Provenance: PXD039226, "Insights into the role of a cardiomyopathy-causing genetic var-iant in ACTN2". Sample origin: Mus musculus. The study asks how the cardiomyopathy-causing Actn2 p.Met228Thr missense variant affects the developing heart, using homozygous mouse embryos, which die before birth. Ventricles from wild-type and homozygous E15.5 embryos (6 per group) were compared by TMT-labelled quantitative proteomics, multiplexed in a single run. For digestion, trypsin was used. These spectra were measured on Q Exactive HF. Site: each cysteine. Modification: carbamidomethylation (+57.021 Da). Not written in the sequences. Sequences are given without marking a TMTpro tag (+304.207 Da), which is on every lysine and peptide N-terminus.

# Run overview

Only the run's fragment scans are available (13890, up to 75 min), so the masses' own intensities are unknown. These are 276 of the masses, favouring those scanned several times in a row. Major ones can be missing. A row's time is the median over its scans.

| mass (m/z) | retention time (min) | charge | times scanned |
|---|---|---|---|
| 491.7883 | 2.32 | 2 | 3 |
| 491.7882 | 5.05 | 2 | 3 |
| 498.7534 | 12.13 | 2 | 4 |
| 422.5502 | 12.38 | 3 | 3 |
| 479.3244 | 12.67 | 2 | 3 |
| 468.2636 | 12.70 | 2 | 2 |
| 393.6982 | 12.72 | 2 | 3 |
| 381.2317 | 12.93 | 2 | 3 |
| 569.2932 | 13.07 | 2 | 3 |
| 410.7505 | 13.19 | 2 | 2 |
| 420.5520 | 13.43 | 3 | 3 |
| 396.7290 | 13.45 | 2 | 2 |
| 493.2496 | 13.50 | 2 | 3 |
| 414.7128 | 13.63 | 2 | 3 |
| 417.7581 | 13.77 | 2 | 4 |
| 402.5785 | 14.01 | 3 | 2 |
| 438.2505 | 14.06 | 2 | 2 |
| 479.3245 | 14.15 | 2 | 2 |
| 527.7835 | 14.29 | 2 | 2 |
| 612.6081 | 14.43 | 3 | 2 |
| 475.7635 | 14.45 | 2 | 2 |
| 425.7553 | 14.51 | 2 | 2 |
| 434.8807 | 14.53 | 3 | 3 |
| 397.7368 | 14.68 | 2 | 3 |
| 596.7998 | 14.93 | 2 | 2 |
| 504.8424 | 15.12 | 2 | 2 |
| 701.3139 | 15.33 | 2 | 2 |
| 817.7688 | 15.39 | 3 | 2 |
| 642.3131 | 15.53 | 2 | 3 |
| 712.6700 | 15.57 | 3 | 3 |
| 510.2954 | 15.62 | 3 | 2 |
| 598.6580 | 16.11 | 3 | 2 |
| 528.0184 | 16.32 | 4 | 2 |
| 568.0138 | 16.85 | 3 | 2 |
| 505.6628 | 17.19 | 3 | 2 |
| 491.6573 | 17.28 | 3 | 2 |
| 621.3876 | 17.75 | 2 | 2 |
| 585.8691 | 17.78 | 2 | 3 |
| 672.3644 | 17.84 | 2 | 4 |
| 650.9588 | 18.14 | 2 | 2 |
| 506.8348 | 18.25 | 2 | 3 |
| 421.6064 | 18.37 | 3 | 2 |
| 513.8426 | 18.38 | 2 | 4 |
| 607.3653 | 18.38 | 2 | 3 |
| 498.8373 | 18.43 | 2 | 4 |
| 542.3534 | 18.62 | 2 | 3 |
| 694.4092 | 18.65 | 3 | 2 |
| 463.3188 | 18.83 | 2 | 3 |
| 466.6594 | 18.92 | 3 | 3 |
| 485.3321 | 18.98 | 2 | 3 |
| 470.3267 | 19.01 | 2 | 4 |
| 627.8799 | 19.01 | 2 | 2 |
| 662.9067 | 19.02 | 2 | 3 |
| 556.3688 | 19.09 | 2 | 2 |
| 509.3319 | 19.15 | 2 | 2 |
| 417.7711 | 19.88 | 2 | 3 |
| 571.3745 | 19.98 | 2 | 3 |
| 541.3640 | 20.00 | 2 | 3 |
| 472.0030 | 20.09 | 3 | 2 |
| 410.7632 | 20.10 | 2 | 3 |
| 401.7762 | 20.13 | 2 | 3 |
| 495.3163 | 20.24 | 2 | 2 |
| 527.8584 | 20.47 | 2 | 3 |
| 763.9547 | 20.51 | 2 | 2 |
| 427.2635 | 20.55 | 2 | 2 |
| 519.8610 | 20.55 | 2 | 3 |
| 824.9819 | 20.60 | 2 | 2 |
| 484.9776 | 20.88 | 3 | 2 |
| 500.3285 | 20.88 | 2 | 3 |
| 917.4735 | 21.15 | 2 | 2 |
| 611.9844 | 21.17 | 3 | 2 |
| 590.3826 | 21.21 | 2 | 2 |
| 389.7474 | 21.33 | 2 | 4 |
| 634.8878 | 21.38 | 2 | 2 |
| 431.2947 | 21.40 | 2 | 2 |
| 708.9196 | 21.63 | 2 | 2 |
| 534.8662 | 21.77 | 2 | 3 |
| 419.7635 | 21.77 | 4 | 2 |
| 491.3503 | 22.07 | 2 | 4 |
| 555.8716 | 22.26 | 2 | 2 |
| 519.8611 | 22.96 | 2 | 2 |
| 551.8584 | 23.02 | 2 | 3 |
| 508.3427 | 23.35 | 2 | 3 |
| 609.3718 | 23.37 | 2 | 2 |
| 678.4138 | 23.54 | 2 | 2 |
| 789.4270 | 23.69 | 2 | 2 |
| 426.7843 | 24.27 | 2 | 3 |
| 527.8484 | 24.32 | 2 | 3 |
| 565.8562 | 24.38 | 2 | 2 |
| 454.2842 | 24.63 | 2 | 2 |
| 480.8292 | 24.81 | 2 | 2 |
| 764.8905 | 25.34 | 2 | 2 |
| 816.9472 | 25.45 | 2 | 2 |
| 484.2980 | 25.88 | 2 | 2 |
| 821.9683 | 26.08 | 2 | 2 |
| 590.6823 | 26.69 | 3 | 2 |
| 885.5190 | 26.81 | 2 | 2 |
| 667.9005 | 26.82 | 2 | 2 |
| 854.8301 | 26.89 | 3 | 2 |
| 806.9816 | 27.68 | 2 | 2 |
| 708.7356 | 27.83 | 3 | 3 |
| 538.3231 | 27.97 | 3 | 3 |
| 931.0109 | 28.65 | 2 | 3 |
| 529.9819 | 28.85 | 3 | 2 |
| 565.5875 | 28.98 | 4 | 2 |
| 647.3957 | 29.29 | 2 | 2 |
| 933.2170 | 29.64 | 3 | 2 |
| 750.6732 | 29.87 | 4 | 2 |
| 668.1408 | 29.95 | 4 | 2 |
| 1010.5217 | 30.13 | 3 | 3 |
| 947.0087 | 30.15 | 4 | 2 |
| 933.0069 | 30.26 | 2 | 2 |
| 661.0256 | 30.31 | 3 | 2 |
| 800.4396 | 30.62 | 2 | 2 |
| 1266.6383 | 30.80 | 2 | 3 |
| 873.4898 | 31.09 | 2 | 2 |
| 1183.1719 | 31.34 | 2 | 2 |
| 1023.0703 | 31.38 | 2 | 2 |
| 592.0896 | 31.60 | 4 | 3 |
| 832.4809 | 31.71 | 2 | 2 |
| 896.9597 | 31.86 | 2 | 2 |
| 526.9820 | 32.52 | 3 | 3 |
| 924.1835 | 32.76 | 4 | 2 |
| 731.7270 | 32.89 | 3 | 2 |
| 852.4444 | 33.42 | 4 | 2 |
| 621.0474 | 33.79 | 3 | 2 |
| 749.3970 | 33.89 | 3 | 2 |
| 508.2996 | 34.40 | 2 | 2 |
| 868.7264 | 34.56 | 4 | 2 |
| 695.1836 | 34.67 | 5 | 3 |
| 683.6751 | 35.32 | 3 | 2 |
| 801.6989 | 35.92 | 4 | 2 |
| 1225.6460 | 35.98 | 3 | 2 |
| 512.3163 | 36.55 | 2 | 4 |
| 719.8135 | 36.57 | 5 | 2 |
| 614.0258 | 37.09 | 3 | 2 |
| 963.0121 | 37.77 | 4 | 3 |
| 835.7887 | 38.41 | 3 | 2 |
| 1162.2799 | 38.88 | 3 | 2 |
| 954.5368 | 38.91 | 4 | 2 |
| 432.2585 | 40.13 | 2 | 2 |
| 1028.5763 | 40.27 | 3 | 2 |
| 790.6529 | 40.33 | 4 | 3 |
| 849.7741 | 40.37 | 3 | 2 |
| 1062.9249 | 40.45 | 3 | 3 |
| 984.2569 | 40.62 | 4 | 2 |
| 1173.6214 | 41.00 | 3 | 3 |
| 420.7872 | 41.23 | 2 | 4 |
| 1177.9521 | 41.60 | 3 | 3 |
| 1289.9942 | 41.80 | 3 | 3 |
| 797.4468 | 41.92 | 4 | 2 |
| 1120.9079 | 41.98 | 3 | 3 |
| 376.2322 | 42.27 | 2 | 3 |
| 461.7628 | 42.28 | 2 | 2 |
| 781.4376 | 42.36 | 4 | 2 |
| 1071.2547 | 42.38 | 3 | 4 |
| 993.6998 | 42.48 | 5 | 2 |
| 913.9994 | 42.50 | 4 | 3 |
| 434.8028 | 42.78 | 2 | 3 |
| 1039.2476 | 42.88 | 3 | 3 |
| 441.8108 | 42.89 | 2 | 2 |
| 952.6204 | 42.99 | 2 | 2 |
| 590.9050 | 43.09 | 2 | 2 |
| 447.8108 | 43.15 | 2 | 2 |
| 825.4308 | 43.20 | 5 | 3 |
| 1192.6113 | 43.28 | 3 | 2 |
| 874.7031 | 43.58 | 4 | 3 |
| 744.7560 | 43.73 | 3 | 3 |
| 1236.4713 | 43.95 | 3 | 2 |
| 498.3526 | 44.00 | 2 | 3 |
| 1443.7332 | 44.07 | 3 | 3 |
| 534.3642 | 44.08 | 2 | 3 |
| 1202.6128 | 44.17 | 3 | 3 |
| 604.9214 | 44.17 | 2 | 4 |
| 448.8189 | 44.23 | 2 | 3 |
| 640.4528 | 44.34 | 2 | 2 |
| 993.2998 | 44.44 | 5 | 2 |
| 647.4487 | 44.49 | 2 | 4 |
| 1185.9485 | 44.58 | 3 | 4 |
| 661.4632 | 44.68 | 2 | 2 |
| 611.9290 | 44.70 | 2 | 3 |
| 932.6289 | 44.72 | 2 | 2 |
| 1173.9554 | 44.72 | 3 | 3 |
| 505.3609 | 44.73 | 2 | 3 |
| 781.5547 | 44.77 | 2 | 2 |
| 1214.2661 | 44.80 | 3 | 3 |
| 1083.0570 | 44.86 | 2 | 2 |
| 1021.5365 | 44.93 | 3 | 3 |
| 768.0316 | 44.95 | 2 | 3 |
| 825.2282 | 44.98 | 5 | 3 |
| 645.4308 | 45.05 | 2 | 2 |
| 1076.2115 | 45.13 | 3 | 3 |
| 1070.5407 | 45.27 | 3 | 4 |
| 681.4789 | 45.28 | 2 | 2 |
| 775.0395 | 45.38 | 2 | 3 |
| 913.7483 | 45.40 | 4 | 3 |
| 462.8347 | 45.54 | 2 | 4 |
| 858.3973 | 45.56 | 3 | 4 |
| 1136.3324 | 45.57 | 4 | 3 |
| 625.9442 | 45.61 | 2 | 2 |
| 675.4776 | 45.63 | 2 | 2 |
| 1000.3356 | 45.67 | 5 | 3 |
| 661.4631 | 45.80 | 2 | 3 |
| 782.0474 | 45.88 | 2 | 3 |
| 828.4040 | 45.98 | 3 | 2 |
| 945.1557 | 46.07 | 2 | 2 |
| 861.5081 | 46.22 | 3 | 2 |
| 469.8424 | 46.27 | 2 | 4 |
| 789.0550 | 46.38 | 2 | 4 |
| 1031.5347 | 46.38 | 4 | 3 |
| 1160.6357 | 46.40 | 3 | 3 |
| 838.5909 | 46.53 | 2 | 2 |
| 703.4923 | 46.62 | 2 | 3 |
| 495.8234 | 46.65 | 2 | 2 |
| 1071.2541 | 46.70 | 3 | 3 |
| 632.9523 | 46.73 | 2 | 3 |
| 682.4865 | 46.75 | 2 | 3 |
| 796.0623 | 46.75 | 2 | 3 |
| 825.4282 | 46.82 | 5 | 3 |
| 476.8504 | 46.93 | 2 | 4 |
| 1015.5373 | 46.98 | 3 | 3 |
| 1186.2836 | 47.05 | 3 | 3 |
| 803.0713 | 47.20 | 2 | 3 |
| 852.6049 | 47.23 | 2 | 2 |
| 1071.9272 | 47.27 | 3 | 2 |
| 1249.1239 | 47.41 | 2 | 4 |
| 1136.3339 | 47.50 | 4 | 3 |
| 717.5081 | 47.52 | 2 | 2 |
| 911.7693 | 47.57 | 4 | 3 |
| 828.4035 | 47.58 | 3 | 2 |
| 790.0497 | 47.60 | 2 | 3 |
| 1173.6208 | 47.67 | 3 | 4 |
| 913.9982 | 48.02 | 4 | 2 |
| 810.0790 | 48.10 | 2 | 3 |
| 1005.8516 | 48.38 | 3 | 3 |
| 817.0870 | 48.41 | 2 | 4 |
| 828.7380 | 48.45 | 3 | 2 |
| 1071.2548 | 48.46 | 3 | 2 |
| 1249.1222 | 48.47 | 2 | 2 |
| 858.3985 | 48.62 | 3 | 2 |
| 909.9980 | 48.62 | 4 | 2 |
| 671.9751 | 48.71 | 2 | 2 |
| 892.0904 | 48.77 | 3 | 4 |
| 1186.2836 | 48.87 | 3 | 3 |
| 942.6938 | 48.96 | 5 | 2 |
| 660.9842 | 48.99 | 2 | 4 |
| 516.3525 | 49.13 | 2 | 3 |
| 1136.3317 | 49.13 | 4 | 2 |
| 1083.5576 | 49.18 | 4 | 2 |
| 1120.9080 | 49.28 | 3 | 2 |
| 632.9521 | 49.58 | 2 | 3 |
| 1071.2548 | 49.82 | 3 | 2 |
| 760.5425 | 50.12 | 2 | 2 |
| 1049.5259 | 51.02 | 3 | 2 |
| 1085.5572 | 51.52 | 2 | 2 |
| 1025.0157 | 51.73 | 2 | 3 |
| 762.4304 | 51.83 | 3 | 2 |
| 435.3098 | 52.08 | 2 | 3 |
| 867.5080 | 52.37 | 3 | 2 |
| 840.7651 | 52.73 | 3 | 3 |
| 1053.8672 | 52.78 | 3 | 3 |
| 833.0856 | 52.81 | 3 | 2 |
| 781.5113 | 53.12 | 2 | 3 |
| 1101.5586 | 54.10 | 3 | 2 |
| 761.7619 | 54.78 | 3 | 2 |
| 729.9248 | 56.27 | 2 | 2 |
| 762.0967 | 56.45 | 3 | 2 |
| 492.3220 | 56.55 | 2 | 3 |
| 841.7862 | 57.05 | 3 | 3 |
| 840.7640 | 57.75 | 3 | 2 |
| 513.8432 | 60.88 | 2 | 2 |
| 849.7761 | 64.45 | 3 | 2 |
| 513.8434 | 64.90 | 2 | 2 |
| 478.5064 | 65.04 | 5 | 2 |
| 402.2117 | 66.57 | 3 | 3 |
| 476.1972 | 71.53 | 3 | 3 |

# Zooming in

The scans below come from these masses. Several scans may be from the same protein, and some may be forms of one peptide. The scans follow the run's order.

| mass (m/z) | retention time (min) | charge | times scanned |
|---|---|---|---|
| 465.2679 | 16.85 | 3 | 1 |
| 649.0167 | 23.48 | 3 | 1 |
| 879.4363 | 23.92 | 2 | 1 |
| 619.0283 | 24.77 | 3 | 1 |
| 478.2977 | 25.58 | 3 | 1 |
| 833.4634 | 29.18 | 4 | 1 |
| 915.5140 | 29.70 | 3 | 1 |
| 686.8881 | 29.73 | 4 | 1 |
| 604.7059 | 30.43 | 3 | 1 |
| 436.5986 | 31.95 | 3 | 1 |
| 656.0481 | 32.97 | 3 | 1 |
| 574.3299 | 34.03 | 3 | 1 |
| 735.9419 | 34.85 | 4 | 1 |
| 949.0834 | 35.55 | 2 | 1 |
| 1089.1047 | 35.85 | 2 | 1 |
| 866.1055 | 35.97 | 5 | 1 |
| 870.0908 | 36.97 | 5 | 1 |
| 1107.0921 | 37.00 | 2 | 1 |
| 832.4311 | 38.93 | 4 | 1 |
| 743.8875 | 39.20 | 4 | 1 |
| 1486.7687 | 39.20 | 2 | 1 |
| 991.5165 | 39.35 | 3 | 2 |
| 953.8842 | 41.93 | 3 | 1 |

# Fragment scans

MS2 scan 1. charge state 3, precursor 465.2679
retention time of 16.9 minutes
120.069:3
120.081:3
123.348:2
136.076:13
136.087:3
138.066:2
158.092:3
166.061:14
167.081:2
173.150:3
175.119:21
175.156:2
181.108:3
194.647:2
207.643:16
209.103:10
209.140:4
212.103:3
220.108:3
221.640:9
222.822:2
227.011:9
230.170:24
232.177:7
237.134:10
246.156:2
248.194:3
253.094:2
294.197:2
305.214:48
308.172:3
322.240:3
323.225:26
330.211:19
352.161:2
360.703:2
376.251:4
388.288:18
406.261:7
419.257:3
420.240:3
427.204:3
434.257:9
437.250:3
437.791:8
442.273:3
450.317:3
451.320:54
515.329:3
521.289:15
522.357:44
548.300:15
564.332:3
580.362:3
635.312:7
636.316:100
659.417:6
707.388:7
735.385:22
Interpreted peaks: {"181.11": "internal-HA-CO", "209.10": "internal-HA", "209.14": "internal-VH-CO", "237.13": "internal-VH", "305.21": "cleaved tag", "308.17": "internal-VHA", "330.21": "y3 2+", "352.16": "internal-DVH", "406.26": "b1", "451.32": "y1", "521.29": "b2", "522.36": "y2", "636.32": "b3", "659.42": "y3", "707.39": "a4", "735.39": "b4"}
Call: TDDVHAK, confident
Source protein: ATP-dependent RNA helicase DDX1 (Ddx1, Q91VR5)

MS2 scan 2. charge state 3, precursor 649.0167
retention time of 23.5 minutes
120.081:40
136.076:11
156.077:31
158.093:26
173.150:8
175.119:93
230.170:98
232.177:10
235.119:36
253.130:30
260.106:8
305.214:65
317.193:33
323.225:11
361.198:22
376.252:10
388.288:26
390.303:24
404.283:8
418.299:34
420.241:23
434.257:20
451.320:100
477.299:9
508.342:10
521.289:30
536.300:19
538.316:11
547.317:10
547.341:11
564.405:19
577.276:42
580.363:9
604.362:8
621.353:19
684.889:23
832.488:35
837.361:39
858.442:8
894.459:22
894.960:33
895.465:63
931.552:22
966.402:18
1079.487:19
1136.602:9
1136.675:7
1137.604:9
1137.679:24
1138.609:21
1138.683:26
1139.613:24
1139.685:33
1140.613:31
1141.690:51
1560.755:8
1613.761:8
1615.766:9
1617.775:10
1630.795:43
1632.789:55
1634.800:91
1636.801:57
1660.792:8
Interpreted peaks: {"158.09": "y1-NH3", "175.12": "y1", "305.21": "cleaved tag", "317.19": "y3", "434.26": "b1", "577.28": "y5", "684.89": "b6 2+", "837.36": "y7", "966.40": "y8", "1079.49": "y9"}
Call: EKLEMEMEAAR, confident
Source protein: Non-POU domain-containing octamer-binding protein (Nono, Q99K48)

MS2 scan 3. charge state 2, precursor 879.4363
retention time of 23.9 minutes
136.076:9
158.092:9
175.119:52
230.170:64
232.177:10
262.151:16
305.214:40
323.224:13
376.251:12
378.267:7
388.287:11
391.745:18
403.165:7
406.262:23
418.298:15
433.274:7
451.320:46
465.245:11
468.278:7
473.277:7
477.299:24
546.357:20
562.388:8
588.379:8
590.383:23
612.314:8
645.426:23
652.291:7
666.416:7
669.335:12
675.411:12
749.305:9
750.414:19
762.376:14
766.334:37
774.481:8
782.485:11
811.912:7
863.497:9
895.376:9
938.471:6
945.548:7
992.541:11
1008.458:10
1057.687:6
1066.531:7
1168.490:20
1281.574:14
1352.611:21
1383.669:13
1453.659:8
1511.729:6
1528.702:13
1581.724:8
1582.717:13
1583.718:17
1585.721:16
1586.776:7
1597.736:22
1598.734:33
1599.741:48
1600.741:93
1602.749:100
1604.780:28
Interpreted peaks: {"158.09": "y1-NH3", "175.12": "y1", "305.21": "cleaved tag", "378.27": "a1", "403.17": "internal-CIE", "406.26": "b1", "477.30": "b2", "562.39": "a3", "590.38": "b3", "652.29": "y5", "749.31": "y6-NH3", "750.41": "b4", "766.33": "y6", "863.50": "b5", "895.38": "y7", "992.54": "b6", "1008.46": "y8", "1168.49": "y9", "1281.57": "y10", "1352.61": "y11"}
Call: TAICIENSCMVR, confident
Source protein: Periostin (Postn, Q62009)

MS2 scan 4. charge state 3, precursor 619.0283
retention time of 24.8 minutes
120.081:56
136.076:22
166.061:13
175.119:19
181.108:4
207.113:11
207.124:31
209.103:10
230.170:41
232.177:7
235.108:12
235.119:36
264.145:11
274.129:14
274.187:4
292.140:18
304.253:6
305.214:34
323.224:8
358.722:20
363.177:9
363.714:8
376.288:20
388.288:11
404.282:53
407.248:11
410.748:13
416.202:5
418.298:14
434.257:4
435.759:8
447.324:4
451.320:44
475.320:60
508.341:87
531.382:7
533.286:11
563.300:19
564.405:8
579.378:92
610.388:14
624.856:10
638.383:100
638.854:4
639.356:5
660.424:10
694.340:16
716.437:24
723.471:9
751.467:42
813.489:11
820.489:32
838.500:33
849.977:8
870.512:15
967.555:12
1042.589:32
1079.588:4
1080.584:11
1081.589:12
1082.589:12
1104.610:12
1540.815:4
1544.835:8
Interpreted peaks: {"120.08": "Imm-F", "136.08": "Imm-Y", "181.11": "internal-HA-CO", "207.11": "internal-AY-CO", "207.12": "internal-PH-CO", "209.10": "internal-HA", "235.11": "internal-AY", "235.12": "internal-PH", "292.14": "internal-GPH", "305.21": "cleaved tag", "358.72": "y4 2+", "363.18": "internal-GPHA", "376.29": "a1", "404.28": "b1", "407.25": "y5 2+", "435.76": "y6 2+", "447.32": "a2", "451.32": "y1", "475.32": "b2", "508.34": "y2", "579.38": "y3", "610.39": "a3", "638.38": "b3", "638.85": "b9 2+", "639.36": "b9 2+ iso1", "716.44": "y4", "723.47": "a4", "751.47": "b4", "813.49": "y5", "820.49": "b5-H2O", "838.50": "b5", "870.51": "y6", "967.56": "b6-H2O", "1042.59": "b7", "1104.61": "y8"}
Call: VAYISFGPHAGK, confident
Source protein: Large ribosomal subunit protein eL14 (Rpl14, Q9CR57)

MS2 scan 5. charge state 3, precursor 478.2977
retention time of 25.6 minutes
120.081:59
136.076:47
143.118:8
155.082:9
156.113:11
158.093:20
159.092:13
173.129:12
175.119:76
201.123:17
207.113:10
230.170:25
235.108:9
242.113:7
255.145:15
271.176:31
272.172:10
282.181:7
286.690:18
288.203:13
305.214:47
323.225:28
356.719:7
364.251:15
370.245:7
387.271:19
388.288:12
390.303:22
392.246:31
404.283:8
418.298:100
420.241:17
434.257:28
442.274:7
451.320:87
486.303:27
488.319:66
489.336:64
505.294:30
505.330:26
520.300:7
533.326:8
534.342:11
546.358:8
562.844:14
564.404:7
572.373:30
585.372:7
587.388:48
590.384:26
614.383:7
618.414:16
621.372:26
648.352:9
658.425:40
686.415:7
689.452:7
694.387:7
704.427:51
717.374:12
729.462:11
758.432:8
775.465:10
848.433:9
Interpreted peaks: {"158.09": "y1-NH3", "173.13": "internal-VT-CO", "175.12": "y1", "201.12": "internal-VT", "271.18": "y2-NH3", "288.20": "y2", "305.21": "cleaved tag", "356.72": "y7-NH3 2+", "370.25": "y3-NH3", "387.27": "y3", "390.30": "a1", "418.30": "b1", "488.32": "y4", "489.34": "b2", "572.37": "b3-H2O", "587.39": "y5", "590.38": "b3", "658.43": "y6", "686.42": "b4-H2O", "704.43": "b4", "729.46": "y7", "758.43": "b5-NH3", "775.47": "b5"}
Call: LATNAAVTVLR, confident
Source protein: T-complex protein 1 subunit theta (Cct8, P42932)

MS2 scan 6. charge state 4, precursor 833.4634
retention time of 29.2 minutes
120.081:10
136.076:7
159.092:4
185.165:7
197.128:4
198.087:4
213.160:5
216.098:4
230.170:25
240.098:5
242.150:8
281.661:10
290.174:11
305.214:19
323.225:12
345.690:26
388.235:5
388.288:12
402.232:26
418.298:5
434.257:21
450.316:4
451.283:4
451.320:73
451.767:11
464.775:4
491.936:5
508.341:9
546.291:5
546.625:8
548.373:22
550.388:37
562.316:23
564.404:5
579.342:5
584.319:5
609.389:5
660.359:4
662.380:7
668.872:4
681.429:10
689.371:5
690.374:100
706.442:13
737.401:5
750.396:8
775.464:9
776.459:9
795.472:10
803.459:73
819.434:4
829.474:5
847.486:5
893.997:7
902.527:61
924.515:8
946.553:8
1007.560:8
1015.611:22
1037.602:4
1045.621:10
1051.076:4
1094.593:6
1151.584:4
Interpreted peaks: {"185.17": "internal-IV-CO", "198.09": "internal-QS-H2O", "213.16": "internal-IV", "216.10": "internal-QS", "242.15": "internal-QI", "305.21": "cleaved tag", "434.26": "b1", "451.32": "y1", "550.39": "y2", "562.32": "b2", "662.38": "a3", "681.43": "y3", "690.37": "b3", "750.40": "internal-SKDD", "775.46": "a4", "795.47": "y4", "803.46": "b4", "894.00": "y10 2+", "902.53": "b5", "924.52": "y5", "1007.56": "y13 2+", "1015.61": "b6", "1037.60": "y6", "1051.08": "y14 2+", "1094.59": "y15 2+"}
Call: EQQIVIQSSGGLSKDDIENMVK, confident
Source protein: Stress-70 protein, mitochondrial (Hspa9, P38647)

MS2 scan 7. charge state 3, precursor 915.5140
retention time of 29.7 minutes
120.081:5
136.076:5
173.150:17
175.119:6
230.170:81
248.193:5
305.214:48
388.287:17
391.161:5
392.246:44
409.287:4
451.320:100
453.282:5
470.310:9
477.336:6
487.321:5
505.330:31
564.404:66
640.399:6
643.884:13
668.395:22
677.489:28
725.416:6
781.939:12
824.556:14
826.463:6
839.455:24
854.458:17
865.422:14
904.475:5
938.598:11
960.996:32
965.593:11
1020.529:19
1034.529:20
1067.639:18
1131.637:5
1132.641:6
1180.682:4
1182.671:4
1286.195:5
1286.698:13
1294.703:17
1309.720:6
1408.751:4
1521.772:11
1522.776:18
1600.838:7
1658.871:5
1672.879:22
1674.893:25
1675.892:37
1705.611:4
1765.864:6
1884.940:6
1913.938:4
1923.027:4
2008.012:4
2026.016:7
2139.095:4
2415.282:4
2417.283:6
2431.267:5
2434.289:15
Interpreted peaks: {"120.08": "Imm-F", "136.08": "Imm-Y", "305.21": "cleaved tag", "391.16": "internal-ENF", "392.25": "b1", "451.32": "y1", "477.34": "a2", "487.32": "b2-H2O", "505.33": "b2", "564.40": "y2", "640.40": "a3", "643.88": "b6 2+", "668.40": "b3", "677.49": "y3", "725.42": "b4", "781.94": "b8 2+", "824.56": "y4", "826.46": "a5", "839.46": "b9 2+", "854.46": "b5", "938.60": "y5", "961.00": "b11 2+", "1034.53": "b12 2+", "1067.64": "y6", "1182.67": "y7"}
Call: SIYGEKFEDENFILK, confident
Source protein: Peptidyl-prolyl cis-trans isomerase A (Ppia, P17742)

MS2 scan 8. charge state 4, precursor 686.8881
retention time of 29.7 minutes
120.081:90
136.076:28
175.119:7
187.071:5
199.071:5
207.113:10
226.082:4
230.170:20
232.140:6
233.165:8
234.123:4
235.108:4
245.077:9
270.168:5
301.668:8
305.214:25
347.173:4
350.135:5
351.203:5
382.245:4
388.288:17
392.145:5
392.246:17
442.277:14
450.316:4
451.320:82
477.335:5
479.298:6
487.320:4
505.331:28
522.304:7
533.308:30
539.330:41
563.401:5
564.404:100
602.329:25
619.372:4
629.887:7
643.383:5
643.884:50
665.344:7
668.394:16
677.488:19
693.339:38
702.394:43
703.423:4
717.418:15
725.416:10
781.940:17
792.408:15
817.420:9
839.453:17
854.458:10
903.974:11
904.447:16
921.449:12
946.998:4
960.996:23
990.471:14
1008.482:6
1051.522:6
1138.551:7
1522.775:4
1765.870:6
Same neutral mass as scan 7, at another charge and at about the same time. Shared peaks include scan 7's b5, b6 2+, b8 2+, b9 2+, b11 2+, y1, y2 and y3.
Interpreted peaks: {"120.08": "Imm-F", "136.08": "Imm-Y", "187.07": "internal-GE", "245.08": "internal-ED", "305.21": "cleaved tag", "350.14": "internal-YGE", "392.15": "internal-FED", "392.25": "b1", "451.32": "y1", "477.34": "a2", "487.32": "b2-H2O", "505.33": "b2", "564.40": "y2", "619.37": "internal-GEK", "643.88": "b6 2+", "668.39": "b3", "677.49": "y3", "717.42": "b7 2+", "725.42": "b4", "781.94": "b8 2+", "839.45": "b9 2+", "854.46": "b5", "903.97": "b10 2+", "961.00": "b11 2+"}
Call: SIYGEKFEDENFILK, confident
Source protein: Peptidyl-prolyl cis-trans isomerase A (Ppia, P17742)

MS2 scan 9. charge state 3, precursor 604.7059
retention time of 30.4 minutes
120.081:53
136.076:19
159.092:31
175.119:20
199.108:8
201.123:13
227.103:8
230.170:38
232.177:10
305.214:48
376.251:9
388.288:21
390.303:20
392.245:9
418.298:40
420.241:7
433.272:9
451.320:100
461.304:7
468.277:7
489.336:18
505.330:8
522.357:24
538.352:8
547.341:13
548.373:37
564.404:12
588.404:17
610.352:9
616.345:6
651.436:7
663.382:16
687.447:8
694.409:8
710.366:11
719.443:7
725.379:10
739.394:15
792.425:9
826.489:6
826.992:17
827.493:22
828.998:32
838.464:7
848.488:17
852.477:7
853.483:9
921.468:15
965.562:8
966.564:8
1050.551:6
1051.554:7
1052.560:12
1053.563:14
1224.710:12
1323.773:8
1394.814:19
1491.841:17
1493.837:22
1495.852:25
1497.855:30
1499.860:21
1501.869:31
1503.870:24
Interpreted peaks: {"120.08": "Imm-F", "305.21": "cleaved tag", "390.30": "a1", "418.30": "b1", "451.32": "y1", "489.34": "b2", "547.34": "y6 2+", "548.37": "y2", "588.40": "b3", "687.45": "y3-NH3", "719.44": "b4", "848.49": "b5", "1224.71": "y7", "1323.77": "y8", "1394.81": "y9"}
Call: IAVMELFRPK, confident
Source protein: DNA damage-binding protein 1 (Ddb1, Q3U1J4)

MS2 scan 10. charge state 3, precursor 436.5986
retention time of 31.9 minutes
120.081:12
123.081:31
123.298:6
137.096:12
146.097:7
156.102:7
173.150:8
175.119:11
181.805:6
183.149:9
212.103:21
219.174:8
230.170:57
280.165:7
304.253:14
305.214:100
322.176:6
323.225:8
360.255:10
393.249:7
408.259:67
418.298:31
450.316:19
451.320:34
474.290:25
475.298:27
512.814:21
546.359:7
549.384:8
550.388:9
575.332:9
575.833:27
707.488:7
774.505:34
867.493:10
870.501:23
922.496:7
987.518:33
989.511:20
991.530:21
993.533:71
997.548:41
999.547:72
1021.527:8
Interpreted peaks: -
Call: unknown

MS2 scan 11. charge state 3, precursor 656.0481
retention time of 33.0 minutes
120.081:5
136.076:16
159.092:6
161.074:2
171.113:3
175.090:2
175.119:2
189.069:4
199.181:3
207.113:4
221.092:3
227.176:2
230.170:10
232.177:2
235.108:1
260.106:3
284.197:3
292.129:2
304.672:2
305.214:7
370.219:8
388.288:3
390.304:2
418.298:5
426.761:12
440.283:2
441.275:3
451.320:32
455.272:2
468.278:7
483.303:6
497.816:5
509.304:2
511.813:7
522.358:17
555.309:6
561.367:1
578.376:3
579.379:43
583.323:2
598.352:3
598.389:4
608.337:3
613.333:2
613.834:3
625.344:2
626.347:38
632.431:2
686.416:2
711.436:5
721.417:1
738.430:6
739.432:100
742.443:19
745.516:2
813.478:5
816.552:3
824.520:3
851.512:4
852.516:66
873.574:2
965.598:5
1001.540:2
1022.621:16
Interpreted peaks: {"136.08": "Imm-Y", "161.07": "internal-GM-CO", "171.11": "internal-IG", "189.07": "internal-GM", "199.18": "internal-LI-CO", "207.11": "internal-AY-CO", "221.09": "internal-YG", "227.18": "internal-LI", "235.11": "internal-AY", "260.11": "internal-GMA", "284.20": "internal-IIG", "292.13": "internal-AYG", "305.21": "cleaved tag", "440.28": "a1", "451.32": "y1", "468.28": "b1", "522.36": "y2", "555.31": "b2", "561.37": "y3-H2O", "579.38": "y3", "598.35": "a3", "608.34": "b3-H2O", "626.35": "b3", "711.44": "a4", "721.42": "b4-H2O", "739.43": "b4", "742.44": "y4", "813.48": "y5", "824.52": "a5", "852.52": "b5", "965.60": "b6", "1001.54": "y7", "1022.62": "b7"}
Call: YSALIIGMAYGAK, confident
Source protein: ATP synthase F(0) complex subunit e, mitochondrial (Atp5me, Q06185)

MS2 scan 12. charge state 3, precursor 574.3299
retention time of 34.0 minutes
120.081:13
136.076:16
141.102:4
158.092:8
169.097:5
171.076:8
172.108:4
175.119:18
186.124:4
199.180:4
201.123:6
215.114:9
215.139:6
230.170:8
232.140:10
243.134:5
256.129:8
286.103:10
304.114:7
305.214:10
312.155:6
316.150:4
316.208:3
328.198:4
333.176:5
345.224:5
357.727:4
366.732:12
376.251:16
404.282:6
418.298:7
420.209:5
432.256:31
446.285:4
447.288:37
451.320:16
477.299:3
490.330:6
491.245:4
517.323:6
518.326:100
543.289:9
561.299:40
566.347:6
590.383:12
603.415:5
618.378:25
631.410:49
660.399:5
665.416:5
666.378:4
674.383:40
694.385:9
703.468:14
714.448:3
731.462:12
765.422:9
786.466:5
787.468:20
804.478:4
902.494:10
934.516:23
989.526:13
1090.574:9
Interpreted peaks: {"158.09": "y1-NH3", "175.12": "y1", "201.12": "internal-SL", "215.11": "y2-NH3", "215.14": "internal-IT", "232.14": "y2", "243.13": "internal-LE", "286.10": "internal-TSD-H2O", "304.11": "internal-TSD", "305.21": "cleaved tag", "316.15": "internal-SDL", "328.20": "y3-NH3", "345.22": "y3", "376.25": "b1", "432.26": "y4", "447.29": "b2", "490.33": "a3", "518.33": "b3", "543.29": "y5-H2O", "561.30": "y5", "603.42": "a4", "631.41": "b4", "674.38": "y6", "714.45": "b5-H2O", "787.47": "y7", "902.49": "y8", "934.52": "b7", "989.53": "y9", "1090.57": "y10"}
Call: AAAITSDLLESLGR, confident
Source protein: Periostin (Postn, Q62009)

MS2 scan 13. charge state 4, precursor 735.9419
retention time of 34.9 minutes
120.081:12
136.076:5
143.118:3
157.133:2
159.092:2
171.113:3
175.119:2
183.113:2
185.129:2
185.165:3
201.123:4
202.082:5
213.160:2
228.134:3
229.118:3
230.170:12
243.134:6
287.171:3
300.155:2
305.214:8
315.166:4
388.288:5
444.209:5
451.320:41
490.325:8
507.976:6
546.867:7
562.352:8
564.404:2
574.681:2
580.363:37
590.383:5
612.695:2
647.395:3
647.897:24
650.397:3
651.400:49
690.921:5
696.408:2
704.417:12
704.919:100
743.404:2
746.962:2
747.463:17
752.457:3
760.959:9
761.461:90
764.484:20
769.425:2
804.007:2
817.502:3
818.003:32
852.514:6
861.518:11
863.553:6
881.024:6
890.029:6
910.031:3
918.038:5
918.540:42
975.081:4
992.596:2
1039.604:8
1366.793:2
Interpreted peaks: {"143.12": "internal-GL-CO", "157.13": "internal-LA-CO", "171.11": "internal-GL", "183.11": "internal-LS-H2O", "185.13": "internal-LA", "185.17": "internal-VL-CO", "201.12": "internal-LS", "202.08": "internal-SGG", "213.16": "internal-VL", "228.13": "internal-NI", "229.12": "internal-EV", "243.13": "internal-LE", "300.16": "internal-GLE", "305.21": "cleaved tag", "315.17": "internal-ISGG", "451.32": "y1", "490.33": "b3 2+", "546.87": "b4 2+", "562.35": "y2-H2O", "580.36": "y2", "590.38": "b5 2+", "647.90": "b6 2+", "651.40": "y3", "696.41": "b7-NH3 2+", "704.92": "b7 2+", "747.46": "y4-NH3", "752.46": "b8-H2O 2+", "761.46": "b8 2+", "764.48": "y4", "818.00": "b9 2+", "852.51": "b10-H2O 2+", "861.52": "b10 2+", "863.55": "y5", "881.02": "b11-H2O 2+", "890.03": "b11 2+", "910.03": "b12-NH3 2+", "918.54": "b12 2+", "975.08": "b13 2+", "992.60": "y6", "1039.60": "b14 2+"}
Call: KLELSDNIISGGLEVLAEK, confident
Source protein: Acidic leucine-rich nuclear phosphoprotein 32 family member E (Anp32e, P97822)

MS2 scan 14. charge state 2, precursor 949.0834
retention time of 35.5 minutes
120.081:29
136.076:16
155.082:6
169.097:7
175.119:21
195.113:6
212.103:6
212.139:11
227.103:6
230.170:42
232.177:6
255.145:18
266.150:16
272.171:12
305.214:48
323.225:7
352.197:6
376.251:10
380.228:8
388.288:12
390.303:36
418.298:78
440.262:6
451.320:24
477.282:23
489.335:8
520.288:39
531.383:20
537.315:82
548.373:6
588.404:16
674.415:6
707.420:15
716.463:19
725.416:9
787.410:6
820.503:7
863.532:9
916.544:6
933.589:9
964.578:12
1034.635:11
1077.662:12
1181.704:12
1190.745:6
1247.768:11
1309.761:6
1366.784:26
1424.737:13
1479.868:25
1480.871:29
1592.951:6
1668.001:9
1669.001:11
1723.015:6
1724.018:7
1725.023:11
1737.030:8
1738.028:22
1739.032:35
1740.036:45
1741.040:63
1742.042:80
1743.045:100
Interpreted peaks: {"120.08": "Imm-F", "169.10": "internal-PA", "175.12": "y1", "195.11": "internal-PP", "255.15": "y2-NH3", "266.15": "internal-PPA", "272.17": "y2", "305.21": "cleaved tag", "390.30": "a1", "418.30": "b1", "440.26": "y4", "520.29": "y5-NH3", "531.38": "b2", "537.32": "y5", "588.40": "b3", "707.42": "y7", "716.46": "b4", "820.50": "y8", "863.53": "b5", "933.59": "y9", "964.58": "b6", "1034.64": "y10", "1077.66": "b7", "1181.70": "y11", "1190.75": "b8", "1247.77": "b9", "1309.76": "y12", "1366.78": "y13", "1479.87": "y14", "1480.87": "y14 iso1"}
Call: LLGQFTLIGIPPAPR, confident
Source protein: Stress-70 protein, mitochondrial (Hspa9, P38647)

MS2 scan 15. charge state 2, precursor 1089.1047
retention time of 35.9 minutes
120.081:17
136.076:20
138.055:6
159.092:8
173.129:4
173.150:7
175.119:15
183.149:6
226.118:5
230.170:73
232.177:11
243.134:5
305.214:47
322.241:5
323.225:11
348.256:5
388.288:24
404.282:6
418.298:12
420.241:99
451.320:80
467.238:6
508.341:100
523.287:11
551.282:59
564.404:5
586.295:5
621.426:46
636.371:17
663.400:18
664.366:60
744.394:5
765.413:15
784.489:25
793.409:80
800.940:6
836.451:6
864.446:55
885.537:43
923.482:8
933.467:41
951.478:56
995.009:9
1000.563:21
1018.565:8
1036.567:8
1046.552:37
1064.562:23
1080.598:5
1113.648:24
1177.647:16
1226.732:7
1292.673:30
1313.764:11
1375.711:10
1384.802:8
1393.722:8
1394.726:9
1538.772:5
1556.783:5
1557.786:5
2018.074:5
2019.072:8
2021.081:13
Interpreted peaks: {"136.08": "Imm-Y", "243.13": "internal-LE", "305.21": "cleaved tag", "420.24": "b1", "451.32": "y1", "508.34": "y2", "523.29": "a2", "551.28": "b2", "621.43": "y3", "636.37": "a3", "664.37": "b3", "765.41": "a4", "784.49": "y4", "793.41": "b4", "836.45": "a5", "864.45": "b5", "885.54": "y5", "923.48": "a6", "933.47": "b6-H2O", "951.48": "b6", "1000.56": "y6", "1036.57": "a7", "1046.55": "b7-H2O", "1064.56": "b7", "1080.60": "precursor-NH3 2+", "1113.65": "y7", "1177.65": "b8", "1226.73": "y8", "1292.67": "b9", "1313.76": "y9", "1375.71": "b10-H2O", "1384.80": "y10", "1393.72": "b10", "1394.73": "b10 iso1", "1538.77": "b11-H2O", "1556.78": "b11", "1557.79": "b11 iso1"}
Call: DMLEASILDTYLGK, confident
Source protein: T-complex protein 1 subunit theta (Cct8, P42932)

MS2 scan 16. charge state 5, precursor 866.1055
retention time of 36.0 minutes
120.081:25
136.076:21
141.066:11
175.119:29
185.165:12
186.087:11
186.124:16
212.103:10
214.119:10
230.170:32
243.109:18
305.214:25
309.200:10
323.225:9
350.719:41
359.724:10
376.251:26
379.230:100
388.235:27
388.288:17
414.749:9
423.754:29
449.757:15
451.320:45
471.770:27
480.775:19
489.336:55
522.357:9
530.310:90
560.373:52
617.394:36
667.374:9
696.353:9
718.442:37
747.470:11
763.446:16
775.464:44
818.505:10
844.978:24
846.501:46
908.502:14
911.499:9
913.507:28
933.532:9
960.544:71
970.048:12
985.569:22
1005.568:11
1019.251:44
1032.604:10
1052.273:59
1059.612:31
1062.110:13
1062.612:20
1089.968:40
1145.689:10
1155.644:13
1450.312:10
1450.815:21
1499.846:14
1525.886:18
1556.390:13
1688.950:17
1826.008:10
Interpreted peaks: {"136.08": "Imm-Y", "175.12": "y1", "186.09": "internal-AN", "186.12": "internal-NV-CO", "214.12": "internal-NV", "243.11": "internal-GAN", "305.21": "cleaved tag", "376.25": "b1", "489.34": "b2", "560.37": "b3", "617.39": "b4", "718.44": "b5", "747.47": "a6", "763.45": "y10 2+", "775.46": "b6", "818.51": "a7", "844.98": "y11 2+", "846.50": "b7", "908.50": "y7", "913.51": "y12 2+", "960.54": "b8", "970.05": "y13 2+", "985.57": "y21 3+", "1005.57": "y14 2+", "1019.25": "y22 3+", "1052.27": "y23 3+", "1059.61": "b9", "1062.11": "y15 2+", "1062.61": "y15 2+ iso1", "1089.97": "y24 3+", "1525.89": "y10", "1688.95": "y11", "1826.01": "y12"}
Call: AIAGTGANVIVTGGKVADIALHYANKYNIMLVR, confident
Source protein: T-complex protein 1 subunit theta (Cct8, P42932)

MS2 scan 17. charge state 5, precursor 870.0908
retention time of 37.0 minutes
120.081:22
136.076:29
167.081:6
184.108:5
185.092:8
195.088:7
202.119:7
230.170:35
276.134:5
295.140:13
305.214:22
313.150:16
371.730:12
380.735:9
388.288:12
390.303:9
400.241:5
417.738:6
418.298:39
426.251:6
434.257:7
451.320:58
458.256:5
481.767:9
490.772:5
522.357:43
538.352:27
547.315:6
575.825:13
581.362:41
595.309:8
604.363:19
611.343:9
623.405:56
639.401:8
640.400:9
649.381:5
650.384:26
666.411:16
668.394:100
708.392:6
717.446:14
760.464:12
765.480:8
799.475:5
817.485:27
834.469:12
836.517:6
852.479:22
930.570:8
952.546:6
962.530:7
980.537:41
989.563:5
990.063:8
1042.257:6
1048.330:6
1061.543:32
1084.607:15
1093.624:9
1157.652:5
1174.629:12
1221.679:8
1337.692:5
Interpreted peaks: {"120.08": "Imm-F", "136.08": "Imm-Y", "167.08": "internal-SP-H2O", "185.09": "internal-SP", "195.09": "internal-GH", "276.13": "internal-GAF", "295.14": "internal-PSQ-H2O", "305.21": "cleaved tag", "313.15": "internal-PSQ", "371.73": "y4-H2O 2+", "380.74": "y4 2+", "390.30": "a1", "400.24": "y5-H2O 2+", "418.30": "b1", "451.32": "y1", "522.36": "y2", "547.32": "y7 2+", "581.36": "b2", "623.41": "y3", "640.40": "a3", "650.38": "b3-H2O", "668.39": "b3", "760.46": "y4", "799.48": "y5-H2O", "817.49": "y5", "834.47": "b5-H2O", "852.48": "b5", "930.57": "y6", "952.55": "a6", "962.53": "b6-H2O", "980.54": "b6", "1084.61": "b21 3+", "1093.62": "b7", "1221.68": "b9"}
Call: LYSPSQIGAFVLMKMKETAENYLGHTAK picked at isotope +2, fairly confident; or LYSPSQIGAFVLMKMKETAEN(deam)YLGHTAK picked at isotope +1, doubtful
Source protein: Stress-70 protein, mitochondrial (Hspa9, P38647)

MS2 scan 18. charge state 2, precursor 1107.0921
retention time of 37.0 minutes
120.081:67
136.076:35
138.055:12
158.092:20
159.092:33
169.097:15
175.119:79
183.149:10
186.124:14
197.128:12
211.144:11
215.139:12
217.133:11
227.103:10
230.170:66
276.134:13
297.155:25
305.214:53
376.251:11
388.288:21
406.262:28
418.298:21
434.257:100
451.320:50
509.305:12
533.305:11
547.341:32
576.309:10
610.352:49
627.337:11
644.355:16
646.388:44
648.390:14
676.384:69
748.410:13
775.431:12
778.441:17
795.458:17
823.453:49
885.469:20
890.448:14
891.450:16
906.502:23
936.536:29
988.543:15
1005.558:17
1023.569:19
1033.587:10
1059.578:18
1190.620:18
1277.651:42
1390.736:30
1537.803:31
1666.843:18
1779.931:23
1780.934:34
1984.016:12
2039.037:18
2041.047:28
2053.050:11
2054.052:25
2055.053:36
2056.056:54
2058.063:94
Interpreted peaks: {"120.08": "Imm-F", "158.09": "y1-NH3", "175.12": "y1", "305.21": "cleaved tag", "406.26": "a1", "434.26": "b1", "533.31": "y5", "547.34": "b2", "646.39": "y6", "648.39": "a3", "676.38": "b3", "775.43": "y7", "795.46": "a4", "823.45": "b4", "936.54": "b5", "988.54": "y9", "1005.56": "b6-H2O", "1023.57": "b6", "1059.58": "y10", "1190.62": "y11", "1277.65": "y12", "1390.74": "y13", "1537.80": "y14", "1666.84": "y15", "1779.93": "y16", "1780.93": "y16 iso1"}
Call: ELEFLSMANVELSSLAR, confident
Source protein: Acidic leucine-rich nuclear phosphoprotein 32 family member E (Anp32e, P97822)

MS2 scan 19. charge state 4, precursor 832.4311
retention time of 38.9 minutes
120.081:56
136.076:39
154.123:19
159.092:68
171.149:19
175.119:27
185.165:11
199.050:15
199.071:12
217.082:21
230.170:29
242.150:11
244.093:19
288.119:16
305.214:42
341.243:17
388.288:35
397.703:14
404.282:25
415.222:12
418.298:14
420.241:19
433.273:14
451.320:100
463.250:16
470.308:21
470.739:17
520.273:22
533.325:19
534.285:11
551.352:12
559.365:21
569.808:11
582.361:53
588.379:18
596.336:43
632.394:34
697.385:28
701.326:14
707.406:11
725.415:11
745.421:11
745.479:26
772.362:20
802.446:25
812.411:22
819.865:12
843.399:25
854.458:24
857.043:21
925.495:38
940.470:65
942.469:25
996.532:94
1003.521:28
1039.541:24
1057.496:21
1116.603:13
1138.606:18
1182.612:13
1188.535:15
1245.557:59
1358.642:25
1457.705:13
Interpreted peaks: {"120.08": "Imm-F", "136.08": "Imm-Y", "159.09": "Imm-W", "288.12": "internal-SEA", "305.21": "cleaved tag", "404.28": "b1", "451.32": "y1", "551.35": "b2", "582.36": "y2", "707.41": "b4-H2O", "725.42": "b4", "745.42": "y3", "802.45": "y4", "854.46": "b5", "925.50": "b6", "996.53": "b7", "1003.52": "y7", "1116.60": "y8", "1182.61": "b8"}
Call: VFSSEAAWQCVSEALQILGGSGYMK, confident
Source protein: Complex I assembly factor ACAD9, mitochondrial (Acad9, Q8JZN5)
Probably mixed in: AGYTDQVVIGMDVAASEFYR, charge 3, m/z 832.75; its peaks: y1 175.12, b2 433.27, b3 596.34, b4 697.39, y5 701.33, y6 772.36, b5 812.41, y7 843.40, b6 940.47, y8 942.47, b7 1039.54, y9 1057.50, b8 1138.61, y10 1188.54, y11 1245.56, y12 1358.64, y13 1457.71

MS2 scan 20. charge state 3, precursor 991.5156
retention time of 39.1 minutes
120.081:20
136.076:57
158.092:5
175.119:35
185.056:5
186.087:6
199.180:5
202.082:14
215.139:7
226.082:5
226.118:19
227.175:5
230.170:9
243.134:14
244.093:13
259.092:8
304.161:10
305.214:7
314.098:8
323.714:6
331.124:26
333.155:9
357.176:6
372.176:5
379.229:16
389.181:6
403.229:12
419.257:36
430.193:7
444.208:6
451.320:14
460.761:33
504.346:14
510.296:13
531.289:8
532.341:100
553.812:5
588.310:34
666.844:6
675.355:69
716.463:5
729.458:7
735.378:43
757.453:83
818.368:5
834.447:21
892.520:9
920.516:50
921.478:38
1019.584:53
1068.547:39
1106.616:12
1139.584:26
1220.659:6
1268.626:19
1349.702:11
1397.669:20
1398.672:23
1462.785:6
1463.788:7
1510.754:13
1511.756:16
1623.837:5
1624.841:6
Interpreted peaks: {"120.08": "Imm-F", "136.08": "Imm-Y", "158.09": "y1-NH3", "175.12": "y1", "186.09": "internal-GQ", "199.18": "internal-LL-CO", "202.08": "internal-SN", "215.14": "internal-EL-CO", "226.08": "internal-NE-H2O", "226.12": "internal-PQ", "227.18": "internal-LL", "243.13": "internal-EL", "244.09": "internal-NE", "259.09": "internal-EE", "304.16": "y2", "305.21": "cleaved tag", "331.12": "internal-SNE", "333.16": "internal-FGQ", "357.18": "internal-NEL", "372.18": "internal-LEE", "389.18": "internal-PQY", "403.23": "y3", "419.26": "b1", "430.19": "internal-VSNE", "444.21": "internal-SNEL", "504.35": "a2", "531.29": "y4", "532.34": "b2", "588.31": "y5", "729.46": "a4", "735.38": "y6", "757.45": "b4", "834.45": "y7", "892.52": "a5", "920.52": "b5", "921.48": "y8", "1019.58": "b6", "1068.55": "y9", "1106.62": "b7", "1139.58": "y10", "1220.66": "b8", "1268.63": "y11", "1349.70": "b9", "1397.67": "y12", "1398.67": "y12 iso1", "1462.79": "b10", "1463.79": "b10 iso1", "1510.75": "y13", "1511.76": "y13 iso1", "1623.84": "y14", "1624.84": "y14 iso1"}
Call: NLPQYVSNELLEEAFSVFGQVER, confident
Source protein: Non-POU domain-containing octamer-binding protein (Nono, Q99K48)

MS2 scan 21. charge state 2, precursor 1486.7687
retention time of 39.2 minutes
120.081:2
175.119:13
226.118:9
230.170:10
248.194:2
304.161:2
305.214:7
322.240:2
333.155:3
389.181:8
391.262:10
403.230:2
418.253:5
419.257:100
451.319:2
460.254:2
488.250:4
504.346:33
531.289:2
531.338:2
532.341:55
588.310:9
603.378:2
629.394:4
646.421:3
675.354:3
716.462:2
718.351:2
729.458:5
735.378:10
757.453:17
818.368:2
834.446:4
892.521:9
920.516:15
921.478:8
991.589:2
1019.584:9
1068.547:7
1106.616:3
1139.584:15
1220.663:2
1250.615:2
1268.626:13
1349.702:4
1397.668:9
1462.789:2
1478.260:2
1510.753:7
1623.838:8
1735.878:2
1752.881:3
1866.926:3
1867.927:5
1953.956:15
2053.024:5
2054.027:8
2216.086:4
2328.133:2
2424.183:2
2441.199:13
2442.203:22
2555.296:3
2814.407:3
Same neutral mass as scan 20, at another charge and at about the same time. Recurring here: scan 20's y7, y8, y9, y10, y11, y12, y13 and y14.
Interpreted peaks: {"120.08": "Imm-F", "175.12": "y1", "226.12": "internal-PQ", "304.16": "y2", "305.21": "cleaved tag", "333.16": "internal-FGQ", "389.18": "internal-PQY", "391.26": "a1", "403.23": "y3", "419.26": "b1", "488.25": "internal-PQYV", "504.35": "a2", "531.29": "y4", "532.34": "b2", "588.31": "y5", "629.39": "b3", "718.35": "y6-NH3", "729.46": "a4", "735.38": "y6", "757.45": "b4", "834.45": "y7", "892.52": "a5", "920.52": "b5", "921.48": "y8", "991.59": "a6", "1019.58": "b6", "1068.55": "y9", "1106.62": "b7", "1139.58": "y10", "1220.66": "b8", "1250.62": "y11-H2O", "1268.63": "y11", "1349.70": "b9", "1397.67": "y12", "1462.79": "b10", "1478.26": "precursor-NH3 2+", "1510.75": "y13", "1623.84": "y14", "1752.88": "y15", "1866.93": "y16", "1867.93": "y16 iso1", "1953.96": "y17", "2053.02": "y18", "2054.03": "y18 iso1", "2216.09": "y19", "2424.18": "y21-NH3", "2441.20": "y21", "2442.20": "y21 iso1"}
Call: NLPQYVSNELLEEAFSVFGQVER, confident
Source protein: Non-POU domain-containing octamer-binding protein (Nono, Q99K48)

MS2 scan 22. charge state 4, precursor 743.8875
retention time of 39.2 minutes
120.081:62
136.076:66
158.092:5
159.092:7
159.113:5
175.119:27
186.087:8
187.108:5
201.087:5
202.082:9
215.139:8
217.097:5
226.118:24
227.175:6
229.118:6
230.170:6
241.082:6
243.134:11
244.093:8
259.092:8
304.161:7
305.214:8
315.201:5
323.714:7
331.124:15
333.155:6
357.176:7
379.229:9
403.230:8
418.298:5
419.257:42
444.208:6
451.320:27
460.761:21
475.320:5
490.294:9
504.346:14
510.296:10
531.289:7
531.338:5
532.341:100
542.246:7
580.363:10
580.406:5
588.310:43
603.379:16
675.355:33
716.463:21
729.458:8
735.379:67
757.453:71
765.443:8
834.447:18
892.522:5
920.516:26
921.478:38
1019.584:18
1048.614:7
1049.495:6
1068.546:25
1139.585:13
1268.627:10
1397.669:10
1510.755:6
The same neutral mass as scan 21, in a different charge state and at about the same time. Shared peaks include scan 21's y6, y7, y8, y9, y10, y11, y12 and y13.
Interpreted peaks: {"120.08": "Imm-F", "136.08": "Imm-Y", "158.09": "y1-NH3", "159.11": "internal-VS-CO", "175.12": "y1", "186.09": "internal-GQ", "187.11": "internal-VS", "201.09": "internal-EA", "202.08": "internal-SN", "215.14": "internal-EL-CO", "226.12": "internal-PQ", "227.18": "internal-LL", "229.12": "internal-VE", "241.08": "internal-EE-H2O", "243.13": "internal-EL", "244.09": "internal-NE", "259.09": "internal-EE", "304.16": "y2", "305.21": "cleaved tag", "331.12": "internal-SNE", "333.16": "internal-FGQ", "357.18": "internal-NEL", "403.23": "y3", "419.26": "b1", "444.21": "internal-SNEL", "504.35": "a2", "531.29": "y4", "532.34": "b2", "588.31": "y5", "729.46": "a4", "735.38": "y6", "757.45": "b4", "834.45": "y7", "892.52": "a5", "920.52": "b5", "921.48": "y8", "1019.58": "b6", "1068.55": "y9", "1139.59": "y10", "1268.63": "y11", "1397.67": "y12", "1510.76": "y13"}
Call: NLPQYVSNELLEEAFSVFGQVER, confident
Source protein: Non-POU domain-containing octamer-binding protein (Nono, Q99K48)

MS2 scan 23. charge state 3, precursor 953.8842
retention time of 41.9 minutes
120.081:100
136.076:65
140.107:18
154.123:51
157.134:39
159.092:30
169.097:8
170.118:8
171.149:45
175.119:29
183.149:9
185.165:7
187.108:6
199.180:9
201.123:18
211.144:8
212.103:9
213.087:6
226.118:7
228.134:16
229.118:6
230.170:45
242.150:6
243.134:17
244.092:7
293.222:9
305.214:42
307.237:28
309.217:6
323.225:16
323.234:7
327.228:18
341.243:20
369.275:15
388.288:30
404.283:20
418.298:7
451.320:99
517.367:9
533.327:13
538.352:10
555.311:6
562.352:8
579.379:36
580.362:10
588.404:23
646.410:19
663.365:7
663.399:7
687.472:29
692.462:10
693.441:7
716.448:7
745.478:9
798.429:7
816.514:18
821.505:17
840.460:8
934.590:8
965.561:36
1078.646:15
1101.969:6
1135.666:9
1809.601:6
Interpreted peaks: {"120.08": "Imm-F", "136.08": "Imm-Y", "228.13": "internal-LGG", "305.21": "cleaved tag", "404.28": "b1", "451.32": "y1", "517.37": "b2", "562.35": "y2-NH3", "579.38": "y2", "588.40": "b3", "687.47": "b4", "692.46": "y3", "821.51": "y4", "934.59": "y5", "965.56": "b6", "1078.65": "b7", "1135.67": "b8"}
Call: VIAVYDLGGGTFDISILEIQK, confident
Source protein: Stress-70 protein, mitochondrial (Hspa9, P38647)

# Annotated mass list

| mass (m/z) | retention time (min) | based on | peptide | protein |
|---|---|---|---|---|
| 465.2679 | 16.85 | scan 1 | TDDVHAK | Ddx1 |
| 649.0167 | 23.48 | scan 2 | EKLEMEMEAAR | Nono |
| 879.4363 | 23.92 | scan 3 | TAICIENSCMVR | Postn |
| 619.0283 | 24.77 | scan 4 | VAYISFGPHAGK | Rpl14 |
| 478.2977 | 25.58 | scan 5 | LATNAAVTVLR | Cct8 |
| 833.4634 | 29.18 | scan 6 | EQQIVIQSSGGLSKDDIENMVK | Hspa9 |
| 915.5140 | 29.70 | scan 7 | SIYGEKFEDENFILK | Ppia |
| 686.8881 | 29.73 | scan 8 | SIYGEKFEDENFILK | Ppia |
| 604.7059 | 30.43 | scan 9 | IAVMELFRPK | Ddb1 |
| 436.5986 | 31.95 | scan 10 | unassigned | - |
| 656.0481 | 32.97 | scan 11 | YSALIIGMAYGAK | Atp5me |
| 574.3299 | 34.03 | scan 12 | AAAITSDLLESLGR | Postn |
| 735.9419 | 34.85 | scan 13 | KLELSDNIISGGLEVLAEK | Anp32e |
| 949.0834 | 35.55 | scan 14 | LLGQFTLIGIPPAPR | Hspa9 |
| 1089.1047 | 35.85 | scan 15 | DMLEASILDTYLGK | Cct8 |
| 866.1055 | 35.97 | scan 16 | AIAGTGANVIVTGGKVADIALHYANKYNIMLVR | Cct8 |
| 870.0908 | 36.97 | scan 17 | LYSPSQIGAFVLMKMKETAENYLGHTAK picked at isotope +2 | Hspa9 |
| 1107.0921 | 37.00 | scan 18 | ELEFLSMANVELSSLAR | Anp32e |
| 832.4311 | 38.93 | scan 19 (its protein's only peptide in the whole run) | VFSSEAAWQCVSEALQILGGSGYMK | Acad9 (rests on one peptide) |
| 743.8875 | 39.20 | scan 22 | NLPQYVSNELLEEAFSVFGQVER | Nono |
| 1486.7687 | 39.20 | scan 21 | NLPQYVSNELLEEAFSVFGQVER | Nono |
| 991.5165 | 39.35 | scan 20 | NLPQYVSNELLEEAFSVFGQVER | Nono |
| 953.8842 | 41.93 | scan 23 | VIAVYDLGGGTFDISILEIQK | Hspa9 |

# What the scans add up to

- Scans 2, 20, 21 and 22: 2 peptides of Non-POU domain-containing octamer-binding protein (Nono, Q99K48). These scans cover residues 156-178 and 296-306 of its 473 residues.
- Scans 3 and 12: 2 peptides of Periostin (Postn, Q62009). These scans cover residues 254-267 and 466-477 of its 838 residues.
- Scans 5, 15 and 16: 3 peptides of T-complex protein 1 subunit theta (Cct8, P42932). These scans cover residues 282-314, 491-504 and 510-520 of its 548 residues.
- Scans 6, 14, 17 and 23: 4 peptides of Stress-70 protein, mitochondrial (Hspa9, P38647). These scans cover residues 160-187, 239-259, 499-513 and 542-563 of its 679 residues.
- Scans 13 and 18: 2 peptides of Acidic leucine-rich nuclear phosphoprotein 32 family member E (Anp32e, P97822). These scans cover residues 43-59 and 68-86 of its 260 residues.